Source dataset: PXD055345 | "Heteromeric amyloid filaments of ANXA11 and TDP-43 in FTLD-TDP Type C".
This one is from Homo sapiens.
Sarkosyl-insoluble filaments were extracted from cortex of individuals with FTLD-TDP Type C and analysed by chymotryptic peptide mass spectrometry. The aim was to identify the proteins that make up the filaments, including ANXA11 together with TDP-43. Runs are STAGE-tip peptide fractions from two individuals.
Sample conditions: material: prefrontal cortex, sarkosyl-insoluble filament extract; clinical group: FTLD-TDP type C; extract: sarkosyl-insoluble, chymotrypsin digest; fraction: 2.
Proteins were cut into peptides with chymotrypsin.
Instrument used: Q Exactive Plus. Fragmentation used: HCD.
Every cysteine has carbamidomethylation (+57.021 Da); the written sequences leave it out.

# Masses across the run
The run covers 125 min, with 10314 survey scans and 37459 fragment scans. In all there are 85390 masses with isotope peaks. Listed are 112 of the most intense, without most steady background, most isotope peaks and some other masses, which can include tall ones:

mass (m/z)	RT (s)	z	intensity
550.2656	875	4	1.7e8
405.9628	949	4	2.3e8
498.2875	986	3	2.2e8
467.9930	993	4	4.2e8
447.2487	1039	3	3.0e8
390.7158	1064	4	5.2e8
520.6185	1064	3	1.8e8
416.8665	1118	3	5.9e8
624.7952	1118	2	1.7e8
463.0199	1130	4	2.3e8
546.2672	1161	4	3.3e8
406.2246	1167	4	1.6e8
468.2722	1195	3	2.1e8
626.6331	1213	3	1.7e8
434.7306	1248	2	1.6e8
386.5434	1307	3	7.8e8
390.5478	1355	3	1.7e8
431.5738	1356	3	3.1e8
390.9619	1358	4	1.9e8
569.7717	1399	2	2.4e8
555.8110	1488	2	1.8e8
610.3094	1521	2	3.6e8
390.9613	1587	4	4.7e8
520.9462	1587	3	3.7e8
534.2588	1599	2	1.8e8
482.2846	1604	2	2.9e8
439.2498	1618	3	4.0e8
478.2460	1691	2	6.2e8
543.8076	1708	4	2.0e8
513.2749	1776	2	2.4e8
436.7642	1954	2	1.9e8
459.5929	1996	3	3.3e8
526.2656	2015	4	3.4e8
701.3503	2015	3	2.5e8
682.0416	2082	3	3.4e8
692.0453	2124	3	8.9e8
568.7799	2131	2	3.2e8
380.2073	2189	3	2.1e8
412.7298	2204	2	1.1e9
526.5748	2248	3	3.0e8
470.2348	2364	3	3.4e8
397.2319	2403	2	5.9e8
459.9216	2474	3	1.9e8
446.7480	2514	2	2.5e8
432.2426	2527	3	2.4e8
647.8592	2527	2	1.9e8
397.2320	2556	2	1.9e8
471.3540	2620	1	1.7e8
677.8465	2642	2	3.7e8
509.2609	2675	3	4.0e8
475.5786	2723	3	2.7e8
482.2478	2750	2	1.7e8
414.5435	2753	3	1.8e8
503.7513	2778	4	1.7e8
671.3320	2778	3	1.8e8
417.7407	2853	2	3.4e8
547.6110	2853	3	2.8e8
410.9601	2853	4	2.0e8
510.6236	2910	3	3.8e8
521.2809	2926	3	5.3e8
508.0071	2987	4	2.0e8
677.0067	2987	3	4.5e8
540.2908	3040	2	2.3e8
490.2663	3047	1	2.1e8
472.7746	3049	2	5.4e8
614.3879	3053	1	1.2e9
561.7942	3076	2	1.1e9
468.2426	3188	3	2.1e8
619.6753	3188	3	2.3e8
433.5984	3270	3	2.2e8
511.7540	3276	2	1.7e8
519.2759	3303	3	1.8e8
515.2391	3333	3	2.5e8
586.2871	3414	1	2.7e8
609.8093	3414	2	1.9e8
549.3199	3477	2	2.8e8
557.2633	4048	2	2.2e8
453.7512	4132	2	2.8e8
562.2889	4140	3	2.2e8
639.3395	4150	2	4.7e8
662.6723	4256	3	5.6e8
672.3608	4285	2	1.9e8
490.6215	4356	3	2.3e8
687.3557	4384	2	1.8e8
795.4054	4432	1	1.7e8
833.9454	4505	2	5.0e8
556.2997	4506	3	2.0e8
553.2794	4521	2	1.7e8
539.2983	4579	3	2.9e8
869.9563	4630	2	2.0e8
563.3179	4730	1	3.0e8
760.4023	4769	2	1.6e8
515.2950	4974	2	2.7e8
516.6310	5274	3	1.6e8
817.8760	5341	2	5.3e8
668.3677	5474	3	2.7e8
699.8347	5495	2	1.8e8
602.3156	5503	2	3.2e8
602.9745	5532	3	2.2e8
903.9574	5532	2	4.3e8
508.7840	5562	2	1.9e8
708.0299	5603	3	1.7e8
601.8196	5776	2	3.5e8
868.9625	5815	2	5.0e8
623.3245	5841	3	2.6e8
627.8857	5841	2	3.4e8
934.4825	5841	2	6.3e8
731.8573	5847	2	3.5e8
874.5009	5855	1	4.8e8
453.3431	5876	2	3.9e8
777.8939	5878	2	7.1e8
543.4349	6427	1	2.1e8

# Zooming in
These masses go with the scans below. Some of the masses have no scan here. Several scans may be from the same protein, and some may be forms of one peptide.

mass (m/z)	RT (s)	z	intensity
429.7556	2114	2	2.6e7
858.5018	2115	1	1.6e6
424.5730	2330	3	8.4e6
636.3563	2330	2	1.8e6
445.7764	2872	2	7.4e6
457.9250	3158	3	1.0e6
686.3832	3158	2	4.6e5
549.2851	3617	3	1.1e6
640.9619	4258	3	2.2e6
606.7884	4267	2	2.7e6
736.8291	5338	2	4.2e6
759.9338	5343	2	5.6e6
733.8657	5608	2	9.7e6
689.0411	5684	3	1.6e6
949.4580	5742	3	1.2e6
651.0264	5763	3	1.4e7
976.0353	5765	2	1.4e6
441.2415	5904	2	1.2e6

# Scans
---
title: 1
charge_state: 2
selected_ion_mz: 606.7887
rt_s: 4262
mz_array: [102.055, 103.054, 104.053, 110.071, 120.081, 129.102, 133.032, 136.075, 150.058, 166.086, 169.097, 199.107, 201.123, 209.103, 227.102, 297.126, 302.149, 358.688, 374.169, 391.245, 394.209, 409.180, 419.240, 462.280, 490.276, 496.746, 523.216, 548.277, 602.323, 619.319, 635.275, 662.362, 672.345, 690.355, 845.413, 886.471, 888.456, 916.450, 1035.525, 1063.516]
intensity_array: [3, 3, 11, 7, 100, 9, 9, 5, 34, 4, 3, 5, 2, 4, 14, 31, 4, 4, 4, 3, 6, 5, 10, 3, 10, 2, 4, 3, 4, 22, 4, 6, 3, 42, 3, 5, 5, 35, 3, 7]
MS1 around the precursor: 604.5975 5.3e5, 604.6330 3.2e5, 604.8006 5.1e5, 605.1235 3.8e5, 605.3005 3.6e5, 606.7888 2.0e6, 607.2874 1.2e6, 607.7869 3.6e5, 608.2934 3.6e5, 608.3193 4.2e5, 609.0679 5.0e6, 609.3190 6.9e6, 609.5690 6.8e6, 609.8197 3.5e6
Matched peaks: 150.058 y1 +M, 297.126 y2 +F, 523.216 y4 +PE, 169.097 b2 +AP, 419.240 b4 +IH, 490.276 b5 +A, 619.319 b6 +E, 690.355 b7 +A, 394.209 b8++ +P, 916.450 b9 +E, 1063.516 b10 +F, 672.345 b7-H2O, 391.245 a4, 462.280 a5, 662.362 a7, 888.456 a9, 1035.525 a10, 199.107 int(PE-CO), 209.103 int(HA), 227.102 int(PE), 374.169 int(PEF), 409.180 int(HAEA), 548.277 int(PIHAE), 102.055 immonium E, 104.053 immonium M, 110.071 immonium H, 120.081 immonium F
Candidate: APIHAEAPEFM
Estimated confidence: 99%
Source protein: ATP synthase F(1) complex subunit beta, mitochondrial (ATP5F1B, P06576)

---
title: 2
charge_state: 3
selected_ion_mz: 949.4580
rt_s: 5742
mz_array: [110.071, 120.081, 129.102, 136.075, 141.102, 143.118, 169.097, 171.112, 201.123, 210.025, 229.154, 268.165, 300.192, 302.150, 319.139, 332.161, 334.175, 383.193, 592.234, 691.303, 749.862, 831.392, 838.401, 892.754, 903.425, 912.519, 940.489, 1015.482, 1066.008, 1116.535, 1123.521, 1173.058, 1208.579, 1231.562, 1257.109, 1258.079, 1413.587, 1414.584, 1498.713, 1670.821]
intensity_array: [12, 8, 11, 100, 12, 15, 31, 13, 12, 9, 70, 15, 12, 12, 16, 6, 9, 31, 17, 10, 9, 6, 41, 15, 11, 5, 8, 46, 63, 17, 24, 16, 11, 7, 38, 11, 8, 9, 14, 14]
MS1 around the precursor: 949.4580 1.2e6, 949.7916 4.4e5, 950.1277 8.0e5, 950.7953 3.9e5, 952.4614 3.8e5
Matched peaks: 319.139 y2 +HY, 592.234 y5 +GSE, 691.303 y6 +V, 1015.482 y9 +PNI, 903.425 y16++, 1066.008 y19++ +PLD, 1123.521 y20++ +D, 1173.058 y21++ +V, 1208.579 y22++ +A, 1257.109 y23++ +P, 838.401 y23+++, 892.754 y24+++ +Y, 171.112 b2 +GI, 334.175 b3 +Y, 143.118 a2, 141.102 int(PA-CO), 169.097 int(PA), 268.165 int(PAV), 332.161 int(YPA), 383.193 int(PAVD), 110.071 immonium H, 136.075 immonium Y
Candidate: GIYPAVDPLDSTSRIMDPNIVGSEHY
Estimated confidence: 90%
Source protein: ATP synthase F(1) complex subunit beta, mitochondrial (ATP5F1B, P06576)

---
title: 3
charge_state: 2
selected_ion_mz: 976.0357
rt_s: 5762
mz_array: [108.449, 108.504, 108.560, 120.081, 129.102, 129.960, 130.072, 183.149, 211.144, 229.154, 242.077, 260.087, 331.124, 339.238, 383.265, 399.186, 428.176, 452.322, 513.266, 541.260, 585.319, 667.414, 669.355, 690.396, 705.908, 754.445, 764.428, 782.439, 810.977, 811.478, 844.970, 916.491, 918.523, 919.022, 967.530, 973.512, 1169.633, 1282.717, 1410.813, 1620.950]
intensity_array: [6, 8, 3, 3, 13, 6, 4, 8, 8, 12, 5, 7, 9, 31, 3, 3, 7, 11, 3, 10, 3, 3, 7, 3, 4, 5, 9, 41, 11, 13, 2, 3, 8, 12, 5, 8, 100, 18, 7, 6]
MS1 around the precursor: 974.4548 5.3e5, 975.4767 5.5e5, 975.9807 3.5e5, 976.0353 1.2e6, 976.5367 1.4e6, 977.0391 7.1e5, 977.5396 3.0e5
Matched peaks: 690.396 y6, 916.491 y8 +PE, 973.512 y9 +G, 1169.633 y11 +PV, 585.319 y11++, 1282.717 y12 +I, 1410.813 y13 +K, 705.908 y13++, 1620.950 y15 +PI, 810.977 y15++, 918.523 y18++ +SGA, 260.087 b3 +DSG, 331.124 b4 +A, 428.176 b5 +P, 541.260 b6 +I, 669.355 b7 +K, 782.439 b8 +I, 844.970 b17++, 242.077 b3-H2O, 764.428 b8-H2O, 513.266 a6, 754.445 a8, 967.530 p-NH3++, 183.149 int(PI-CO), 211.144 int(PI), 339.238 int(PIK), 452.322 int(PIKI), 811.478 y15++ 13C, 919.022 y18++ 13C
Candidate: DSGAPIKIPVGPETLGRIM
Estimated confidence: 99%
Source protein: ATP synthase F(1) complex subunit beta, mitochondrial (ATP5F1B, P06576)

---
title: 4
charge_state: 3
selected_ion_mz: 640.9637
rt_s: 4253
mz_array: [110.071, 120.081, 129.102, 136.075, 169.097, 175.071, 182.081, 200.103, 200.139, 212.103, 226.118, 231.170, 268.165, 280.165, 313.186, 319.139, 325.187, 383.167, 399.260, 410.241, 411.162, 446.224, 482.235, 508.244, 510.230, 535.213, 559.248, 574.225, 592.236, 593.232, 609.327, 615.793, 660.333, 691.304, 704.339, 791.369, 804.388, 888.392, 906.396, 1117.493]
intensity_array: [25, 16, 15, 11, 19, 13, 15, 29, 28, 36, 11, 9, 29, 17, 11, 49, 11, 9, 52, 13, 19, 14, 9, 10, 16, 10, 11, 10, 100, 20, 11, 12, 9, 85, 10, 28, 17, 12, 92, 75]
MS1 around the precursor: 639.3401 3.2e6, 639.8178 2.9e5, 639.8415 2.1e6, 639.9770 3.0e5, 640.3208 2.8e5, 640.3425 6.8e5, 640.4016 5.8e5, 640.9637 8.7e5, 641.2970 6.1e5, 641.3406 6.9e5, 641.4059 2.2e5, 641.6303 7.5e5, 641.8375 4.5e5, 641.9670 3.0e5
Against scan 2, this peptide measures about 925.48 Da lighter. Shared peaks include scan 2's y2, y5 and y6.
Matched peaks: 182.081 y1 +Y, 319.139 y2 +H, 535.213 y4 +SE, 592.236 y5 +G, 691.304 y6 +V, 804.388 y7 +I, 508.244 y9++ +PN, 660.333 b6, 791.369 b7 +M, 906.396 b8 +D, 1117.493 b10 +PN, 559.248 b10++, 615.793 b11++ +I, 574.225 y5-H2O, 888.392 b8-H2O, 175.071 a2, 212.103 int(PN), 325.187 int(PNI), 411.162 int(GSEH), 110.071 immonium H, 136.075 immonium Y
Candidate: DSTSRIMDPNIVGSEHY
Estimated confidence: 99%
Source protein: ATP synthase F(1) complex subunit beta, mitochondrial (ATP5F1B, P06576)

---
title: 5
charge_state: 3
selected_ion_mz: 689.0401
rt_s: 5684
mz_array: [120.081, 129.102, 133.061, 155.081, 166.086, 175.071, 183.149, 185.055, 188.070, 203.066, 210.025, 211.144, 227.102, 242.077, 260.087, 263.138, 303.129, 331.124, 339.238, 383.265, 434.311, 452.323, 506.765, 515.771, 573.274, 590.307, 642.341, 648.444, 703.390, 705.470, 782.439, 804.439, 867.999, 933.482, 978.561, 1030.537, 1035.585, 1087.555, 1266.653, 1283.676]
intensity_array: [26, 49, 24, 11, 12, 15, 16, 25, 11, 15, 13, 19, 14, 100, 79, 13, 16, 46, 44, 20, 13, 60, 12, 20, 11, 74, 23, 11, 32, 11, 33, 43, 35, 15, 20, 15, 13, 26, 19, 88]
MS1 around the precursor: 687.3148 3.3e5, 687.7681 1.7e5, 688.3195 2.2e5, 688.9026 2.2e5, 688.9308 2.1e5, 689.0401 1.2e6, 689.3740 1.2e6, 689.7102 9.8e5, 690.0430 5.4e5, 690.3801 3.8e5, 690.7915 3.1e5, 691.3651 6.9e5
Compared with scan 3, the neutral mass is about 114.04 Da heavier. Recurring here: scan 3's b3, b4 and b8. Shifted by that mass, divided by the ion's charge: scan 3's y6 to 804.439 (y7 here), y8 to 1030.537 (y9 here), y9 to 1087.555 (y10 here), y11 to 1283.676 (y12 here), y11++ to 642.341 (y12++ here).
Matched peaks: 133.061 y1 +N, 590.307 y5, 703.390 y6 +L, 804.439 y7 +T, 933.482 y8 +E, 1030.537 y9 +P, 515.771 y9++, 1087.555 y10 +G, 1283.676 y12 +PV, 642.341 y12++, 867.999 y16++, 203.066 b2 +DS, 260.087 b3 +G, 331.124 b4 +A, 782.439 b8, 978.561 b10 +PV, 1035.585 b11 +G, 506.765 y9-H2O++, 1266.653 y12-NH3, 185.055 b2-H2O, 242.077 b3-H2O, 175.071 a2, 303.129 a4, 155.081 int(GP), 183.149 int(PI-CO), 211.144 int(PI), 227.102 int(PE), 339.238 int(PIK), 452.323 int(PIKI), 648.444 int(PIKIPV)
Candidate: DSGAPIKIPVGPETLGRIMN
Estimated confidence: 99%
Source protein: ATP synthase F(1) complex subunit beta, mitochondrial (ATP5F1B, P06576)

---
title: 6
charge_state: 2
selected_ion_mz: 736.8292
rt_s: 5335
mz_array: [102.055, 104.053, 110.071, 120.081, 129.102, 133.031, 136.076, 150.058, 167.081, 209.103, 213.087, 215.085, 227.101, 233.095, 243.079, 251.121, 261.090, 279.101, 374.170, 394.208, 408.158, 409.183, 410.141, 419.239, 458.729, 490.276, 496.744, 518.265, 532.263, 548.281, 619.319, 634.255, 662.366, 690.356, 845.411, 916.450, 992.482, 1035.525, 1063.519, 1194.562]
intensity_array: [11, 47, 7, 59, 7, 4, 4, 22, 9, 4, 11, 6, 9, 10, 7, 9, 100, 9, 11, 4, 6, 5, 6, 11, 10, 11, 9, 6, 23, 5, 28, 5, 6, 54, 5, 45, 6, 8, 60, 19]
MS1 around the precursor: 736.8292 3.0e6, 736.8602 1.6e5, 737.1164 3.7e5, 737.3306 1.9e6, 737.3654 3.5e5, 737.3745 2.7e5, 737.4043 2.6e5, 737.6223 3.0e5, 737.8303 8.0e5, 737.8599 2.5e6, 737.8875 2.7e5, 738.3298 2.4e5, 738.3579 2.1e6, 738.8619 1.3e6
Compared with scan 1, this peptide measures about 260.08 Da heavier. The peaks in common include scan 1's b4, b5, b6, b7, b8++, b9, b10 and y1.
Matched peaks: 150.058 y1 +M, 279.101 y2 +E, 410.141 y3 +M, 419.239 b4, 490.276 b5 +A, 619.319 b6 +E, 690.356 b7 +A, 394.208 b8++ +P, 916.450 b9 +E, 458.729 b9++, 1063.519 b10 +F, 532.263 b10++, 1194.562 b11 +M, 261.090 y2-H2O, 1035.525 a10, 209.103 int(HA), 227.101 int(PE), 374.170 int(PEF), 408.158 int(EFM), 409.183 int(HAEA), 548.281 int(PIHAE), 634.255 int(PEFME), 102.055 immonium E, 104.053 immonium M, 110.071 immonium H, 120.081 immonium F
Candidate: APIHAEAPEFMEM
Estimated confidence: 99%
Source protein: ATP synthase F(1) complex subunit beta, mitochondrial (ATP5F1B, P06576)

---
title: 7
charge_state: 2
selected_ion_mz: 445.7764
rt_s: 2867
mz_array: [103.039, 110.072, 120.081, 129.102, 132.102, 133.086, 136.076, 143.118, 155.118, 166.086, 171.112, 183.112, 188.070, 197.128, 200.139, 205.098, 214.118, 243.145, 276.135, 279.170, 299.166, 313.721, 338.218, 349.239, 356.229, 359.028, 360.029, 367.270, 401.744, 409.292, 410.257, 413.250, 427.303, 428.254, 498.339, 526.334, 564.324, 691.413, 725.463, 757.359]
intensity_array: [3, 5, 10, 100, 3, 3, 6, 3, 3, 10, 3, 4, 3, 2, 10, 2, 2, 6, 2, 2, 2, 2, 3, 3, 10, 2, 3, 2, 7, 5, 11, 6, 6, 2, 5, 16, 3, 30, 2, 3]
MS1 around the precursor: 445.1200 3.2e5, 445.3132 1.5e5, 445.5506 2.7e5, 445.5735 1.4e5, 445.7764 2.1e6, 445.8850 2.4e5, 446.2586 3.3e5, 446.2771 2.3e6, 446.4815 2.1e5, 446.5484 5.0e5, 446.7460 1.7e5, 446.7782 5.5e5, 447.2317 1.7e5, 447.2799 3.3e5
Matched peaks: 166.086 y1 +F, 279.170 y2 +L, 691.413 y7, 410.257 y8++ +K, 200.139 b2 +AK, 725.463 b8, 401.744 y8-NH3++, 183.112 b2-NH3, 243.145 int(KGG), 356.229 int(GGKI), 120.081 immonium F
Candidate: AKGGKIGLF
Estimated confidence: 99%
Source protein: ATP synthase F(1) complex subunit beta, mitochondrial (ATP5F1B, P06576)

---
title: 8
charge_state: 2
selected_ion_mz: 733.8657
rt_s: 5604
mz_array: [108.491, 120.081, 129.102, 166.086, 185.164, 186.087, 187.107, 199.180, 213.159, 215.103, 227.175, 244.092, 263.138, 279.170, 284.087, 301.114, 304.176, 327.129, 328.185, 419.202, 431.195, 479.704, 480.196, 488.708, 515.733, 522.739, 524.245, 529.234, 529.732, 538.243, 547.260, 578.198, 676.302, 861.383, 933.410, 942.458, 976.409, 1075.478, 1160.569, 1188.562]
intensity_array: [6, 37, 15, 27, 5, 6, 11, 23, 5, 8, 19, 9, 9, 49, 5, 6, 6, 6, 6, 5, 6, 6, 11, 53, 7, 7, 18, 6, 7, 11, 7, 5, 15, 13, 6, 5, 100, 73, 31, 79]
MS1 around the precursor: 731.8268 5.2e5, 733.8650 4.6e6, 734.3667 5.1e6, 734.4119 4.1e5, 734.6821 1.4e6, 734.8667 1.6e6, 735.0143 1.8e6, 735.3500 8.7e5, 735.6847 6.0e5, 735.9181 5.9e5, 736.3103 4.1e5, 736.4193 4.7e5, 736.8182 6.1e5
Matched peaks: 166.086 y1 +F, 279.170 y2 +L, 304.176 b2 +FR, 419.202 b3 +D, 547.260 b4 +Q, 676.302 b5 +E, 861.383 b7 +GQ, 431.195 b7++, 976.409 b8 +D, 488.708 b8++, 1075.478 b9 +V, 538.243 b9++, 1188.562 b10 +L, 479.704 b8-H2O++, 480.196 b8-NH3++, 529.234 b9-H2O++, 529.732 b9-NH3++, 1160.569 a10, 185.164 int(VL-CO), 186.087 int(GQ), 187.107 int(DV-CO), 199.180 int(LL-CO), 213.159 int(VL), 215.103 int(DV), 227.175 int(LL), 244.092 int(DQ), 301.114 int(GQD), 328.185 int(DVL), 120.081 immonium F
Candidate: FRDQEGQDVLLF
Estimated confidence: 99%
Source protein: ATP synthase F(1) complex subunit beta, mitochondrial (ATP5F1B, P06576)

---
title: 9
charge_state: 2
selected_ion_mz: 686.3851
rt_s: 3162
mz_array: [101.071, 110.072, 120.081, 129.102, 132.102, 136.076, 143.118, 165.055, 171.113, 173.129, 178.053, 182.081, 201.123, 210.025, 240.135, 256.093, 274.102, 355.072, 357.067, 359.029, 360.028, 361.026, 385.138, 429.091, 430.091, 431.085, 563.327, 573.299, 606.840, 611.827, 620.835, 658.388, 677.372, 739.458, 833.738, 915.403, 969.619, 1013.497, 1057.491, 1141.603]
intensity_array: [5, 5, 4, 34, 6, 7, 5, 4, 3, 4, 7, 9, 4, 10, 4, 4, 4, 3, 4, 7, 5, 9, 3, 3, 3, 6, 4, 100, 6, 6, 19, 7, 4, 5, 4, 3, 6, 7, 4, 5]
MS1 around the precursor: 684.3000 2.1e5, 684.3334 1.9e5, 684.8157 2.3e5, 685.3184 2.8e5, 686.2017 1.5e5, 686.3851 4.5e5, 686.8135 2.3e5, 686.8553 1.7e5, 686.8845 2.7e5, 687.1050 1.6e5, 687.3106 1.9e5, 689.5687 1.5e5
Matched peaks: 132.102 y1 +L, 969.619 y9, 274.102 b3 +DGT, 1013.497 b10, 1141.603 b11 +K, 620.835 b12++ +V, 256.093 b3-H2O, 385.138 b4-H2O, 611.827 b12-H2O++, 677.372 p-H2O++, 101.071 immonium Q
Candidate: DGTEGLVRGQKVL
Estimated confidence: 90%
Source protein: ATP synthase F(1) complex subunit beta, mitochondrial (ATP5F1B, P06576)

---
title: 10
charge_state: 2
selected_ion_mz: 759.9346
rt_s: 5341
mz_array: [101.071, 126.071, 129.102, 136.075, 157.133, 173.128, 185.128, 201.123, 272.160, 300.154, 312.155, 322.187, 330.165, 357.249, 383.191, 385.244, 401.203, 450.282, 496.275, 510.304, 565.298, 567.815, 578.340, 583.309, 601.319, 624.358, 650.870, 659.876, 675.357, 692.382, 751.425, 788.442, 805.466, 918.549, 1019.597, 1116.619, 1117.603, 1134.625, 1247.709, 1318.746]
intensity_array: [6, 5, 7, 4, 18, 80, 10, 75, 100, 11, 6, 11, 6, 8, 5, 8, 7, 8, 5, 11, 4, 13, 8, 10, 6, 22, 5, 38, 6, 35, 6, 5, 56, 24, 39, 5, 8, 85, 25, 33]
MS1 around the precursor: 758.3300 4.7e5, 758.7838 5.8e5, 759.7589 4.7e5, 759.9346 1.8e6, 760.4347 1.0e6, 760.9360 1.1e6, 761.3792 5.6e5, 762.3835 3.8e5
Matched peaks: 322.187 y2 +RF, 450.282 y3 +K, 578.340 y4 +Q, 692.382 y5 +N, 805.466 y6 +I, 918.549 y7 +I, 1019.597 y8 +T, 510.304 y8++, 1134.625 y9 +D, 567.815 y9++, 1247.709 y10 +I, 624.358 y10++, 1318.746 y11 +A, 659.876 y11++, 201.123 b2 +SI, 272.160 b3 +A, 385.244 b4 +I, 601.319 b6 +DT, 675.357 y5-NH3, 788.442 y6-NH3, 1116.619 y9-H2O, 1117.603 y9-NH3, 650.870 y11-H2O++, 583.309 b6-H2O, 173.128 a2, 357.249 a4, 751.425 p-NH3++, 157.133 int(IA-CO), 185.128 int(IA), 300.154 int(AID), 312.155 int(IDT-H2O), 330.165 int(IDT), 401.203 int(AIDT), 101.071 immonium Q
Candidate: SIAIDTIINQKRF
Estimated confidence: 90%
Source protein: ATP synthase F(1) complex subunit alpha, mitochondrial (ATP5F1A, P25705)

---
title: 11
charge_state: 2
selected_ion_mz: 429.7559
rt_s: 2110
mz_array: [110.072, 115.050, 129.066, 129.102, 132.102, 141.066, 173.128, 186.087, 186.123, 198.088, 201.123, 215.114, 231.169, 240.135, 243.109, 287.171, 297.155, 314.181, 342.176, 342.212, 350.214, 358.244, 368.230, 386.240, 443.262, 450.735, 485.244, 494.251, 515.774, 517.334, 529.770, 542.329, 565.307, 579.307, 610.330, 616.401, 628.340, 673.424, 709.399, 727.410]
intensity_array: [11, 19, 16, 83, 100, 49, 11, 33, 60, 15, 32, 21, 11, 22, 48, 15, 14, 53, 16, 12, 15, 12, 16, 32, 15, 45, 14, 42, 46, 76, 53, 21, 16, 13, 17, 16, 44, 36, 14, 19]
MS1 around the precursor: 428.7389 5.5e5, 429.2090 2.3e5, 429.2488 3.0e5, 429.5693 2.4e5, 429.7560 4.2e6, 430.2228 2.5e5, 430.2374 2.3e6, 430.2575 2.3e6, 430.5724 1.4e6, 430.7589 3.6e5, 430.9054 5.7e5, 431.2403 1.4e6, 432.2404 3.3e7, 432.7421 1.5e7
Matched peaks: 132.102 y1 +L, 231.169 y2 +V, 517.334 y5 +GKT, 616.401 y6 +V, 673.424 y7 +G, 115.050 b2 +GG, 186.087 b3 +A, 243.109 b4 +G, 342.176 b5 +V, 628.340 b8 +GKT, 727.410 b9 +V, 610.330 b8-H2O, 709.399 b9-H2O, 215.114 a4, 314.181 a5, 287.171 int(GKT), 342.212 int(GVGK), 386.240 int(VGKT)
Candidate: GGAGVGKTVL
Estimated confidence: 99%
Source protein: ATP synthase F(1) complex subunit beta, mitochondrial (ATP5F1B, P06576)

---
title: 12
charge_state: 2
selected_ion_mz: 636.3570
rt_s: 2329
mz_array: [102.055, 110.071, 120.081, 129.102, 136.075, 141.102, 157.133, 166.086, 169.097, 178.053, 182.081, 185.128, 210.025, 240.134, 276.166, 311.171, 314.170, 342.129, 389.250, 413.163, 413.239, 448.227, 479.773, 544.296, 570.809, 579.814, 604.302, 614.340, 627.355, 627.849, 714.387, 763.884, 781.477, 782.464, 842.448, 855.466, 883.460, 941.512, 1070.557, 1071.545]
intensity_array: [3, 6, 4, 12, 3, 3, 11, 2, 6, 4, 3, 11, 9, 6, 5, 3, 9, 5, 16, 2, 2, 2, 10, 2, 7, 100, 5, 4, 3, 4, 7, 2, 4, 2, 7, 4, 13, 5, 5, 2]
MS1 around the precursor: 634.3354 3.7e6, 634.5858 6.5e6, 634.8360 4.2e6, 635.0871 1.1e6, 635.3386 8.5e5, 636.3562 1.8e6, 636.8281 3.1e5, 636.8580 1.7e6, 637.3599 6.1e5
Matched peaks: 389.250 y3 +TRL, 479.773 y8++, 544.296 y9++ +E, 185.128 b2 +AL, 314.170 b3 +E, 413.239 b4 +V, 883.460 b8, 570.809 b10++ +TR, 714.387 y6-NH3, 842.448 y7-NH3, 941.512 y8-NH3, 1070.557 y9-NH3, 157.133 a2, 855.466 a8, 627.355 p-H2O++, 627.849 p-NH3++, 102.055 immonium E
Candidate: ALEVQGRETRL
Estimated confidence: 98%
Source protein: ATP synthase F(1) complex subunit beta, mitochondrial (ATP5F1B, P06576)

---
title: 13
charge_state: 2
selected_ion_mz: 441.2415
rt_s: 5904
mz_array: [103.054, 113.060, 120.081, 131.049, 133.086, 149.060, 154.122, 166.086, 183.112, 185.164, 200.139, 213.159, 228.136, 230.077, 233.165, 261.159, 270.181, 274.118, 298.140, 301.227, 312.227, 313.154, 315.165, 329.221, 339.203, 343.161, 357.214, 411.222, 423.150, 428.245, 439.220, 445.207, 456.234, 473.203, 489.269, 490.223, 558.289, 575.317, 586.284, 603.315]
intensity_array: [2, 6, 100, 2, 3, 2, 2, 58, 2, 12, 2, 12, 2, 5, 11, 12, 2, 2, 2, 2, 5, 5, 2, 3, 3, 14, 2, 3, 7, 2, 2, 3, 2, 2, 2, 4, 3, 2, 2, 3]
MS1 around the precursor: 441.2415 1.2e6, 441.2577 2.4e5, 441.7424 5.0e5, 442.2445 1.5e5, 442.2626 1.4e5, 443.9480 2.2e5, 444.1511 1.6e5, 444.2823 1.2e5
Matched peaks: 166.086 y1 +F, 261.159 b2 +LF, 489.269 b4 +ID, 603.315 b5 +N, 490.223 y4-H2O, 586.284 b5-NH3, 233.165 a2, 575.317 a5, 200.139 int(NI-CO), 228.136 int(NI), 230.077 int(DN), 343.161 int(IDN), 120.081 immonium F
Candidate: LFIDNIF
Estimated confidence: 55%
Source protein: ATP synthase F(1) complex subunit beta, mitochondrial (ATP5F1B, P06576), if the peptide is right

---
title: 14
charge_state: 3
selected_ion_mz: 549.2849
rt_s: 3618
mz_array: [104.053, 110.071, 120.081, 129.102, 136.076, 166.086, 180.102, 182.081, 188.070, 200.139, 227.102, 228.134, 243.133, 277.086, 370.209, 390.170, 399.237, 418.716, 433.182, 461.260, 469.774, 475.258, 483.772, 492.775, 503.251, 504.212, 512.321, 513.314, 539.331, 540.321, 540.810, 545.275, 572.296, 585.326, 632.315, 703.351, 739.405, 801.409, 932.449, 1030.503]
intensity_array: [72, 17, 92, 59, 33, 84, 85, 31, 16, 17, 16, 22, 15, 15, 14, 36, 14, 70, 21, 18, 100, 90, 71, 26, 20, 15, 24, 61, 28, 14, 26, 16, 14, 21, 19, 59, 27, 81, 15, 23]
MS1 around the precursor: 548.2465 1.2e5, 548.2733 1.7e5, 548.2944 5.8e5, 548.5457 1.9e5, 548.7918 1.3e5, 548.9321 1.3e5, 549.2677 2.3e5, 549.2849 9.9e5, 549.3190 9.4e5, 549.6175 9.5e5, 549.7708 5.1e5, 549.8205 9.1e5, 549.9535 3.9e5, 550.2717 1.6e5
Matched peaks: 182.081 y1 +Y, 433.182 y4 +HGG, 504.212 y5 +A, 632.315 y6 +K, 703.351 y7 +A, 1030.503 y10 +NNV, 572.296 y11++ +I, 390.170 b3 +IM[Oxidation]E, 503.251 b4 +L, 475.258 a4, 104.053 immonium M, 110.071 immonium H, 136.076 immonium Y
Candidate: IM[Oxidation]ELINNVAKAHGGY
Estimated confidence: 98%
Source protein: ATP synthase F(1) complex subunit beta, mitochondrial (ATP5F1B, P06576)

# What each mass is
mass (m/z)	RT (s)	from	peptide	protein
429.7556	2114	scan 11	GGAGVGKTVL	ATP5F1B
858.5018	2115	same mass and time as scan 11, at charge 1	GGAGVGKTVL	ATP5F1B
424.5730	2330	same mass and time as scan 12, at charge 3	ALEVQGRETRL	ATP5F1B
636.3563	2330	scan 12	ALEVQGRETRL	ATP5F1B
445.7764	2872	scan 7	AKGGKIGLF	ATP5F1B
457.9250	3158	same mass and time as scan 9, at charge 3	DGTEGLVRGQKVL	ATP5F1B
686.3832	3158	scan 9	DGTEGLVRGQKVL	ATP5F1B
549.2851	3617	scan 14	IM[Oxidation]ELINNVAKAHGGY	ATP5F1B
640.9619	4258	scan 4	DSTSRIMDPNIVGSEHY	ATP5F1B
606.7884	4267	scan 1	APIHAEAPEFM	ATP5F1B
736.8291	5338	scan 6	APIHAEAPEFMEM	ATP5F1B
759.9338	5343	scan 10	SIAIDTIINQKRF	ATP5F1A
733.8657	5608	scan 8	FRDQEGQDVLLF	ATP5F1B
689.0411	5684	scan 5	DSGAPIKIPVGPETLGRIMN	ATP5F1B
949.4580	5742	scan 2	GIYPAVDPLDSTSRIMDPNIVGSEHY	ATP5F1B
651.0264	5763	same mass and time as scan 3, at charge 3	DSGAPIKIPVGPETLGRIM	ATP5F1B
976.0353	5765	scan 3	DSGAPIKIPVGPETLGRIM	ATP5F1B
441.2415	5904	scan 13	LFIDNIF (uncertain)	ATP5F1B, if the peptide is right

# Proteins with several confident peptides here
- Scans 1, 2, 3, 4, 5, 6, 7, 8, 9, 11, 12 and 14: 12 peptides of ATP synthase F(1) complex subunit beta, mitochondrial (ATP5F1B, P06576). These scans cover residues 85-95, 114-146, 164-176, 197-230, 293-304 and 393-418 of its 529 residues. Scan 13 may belong here too.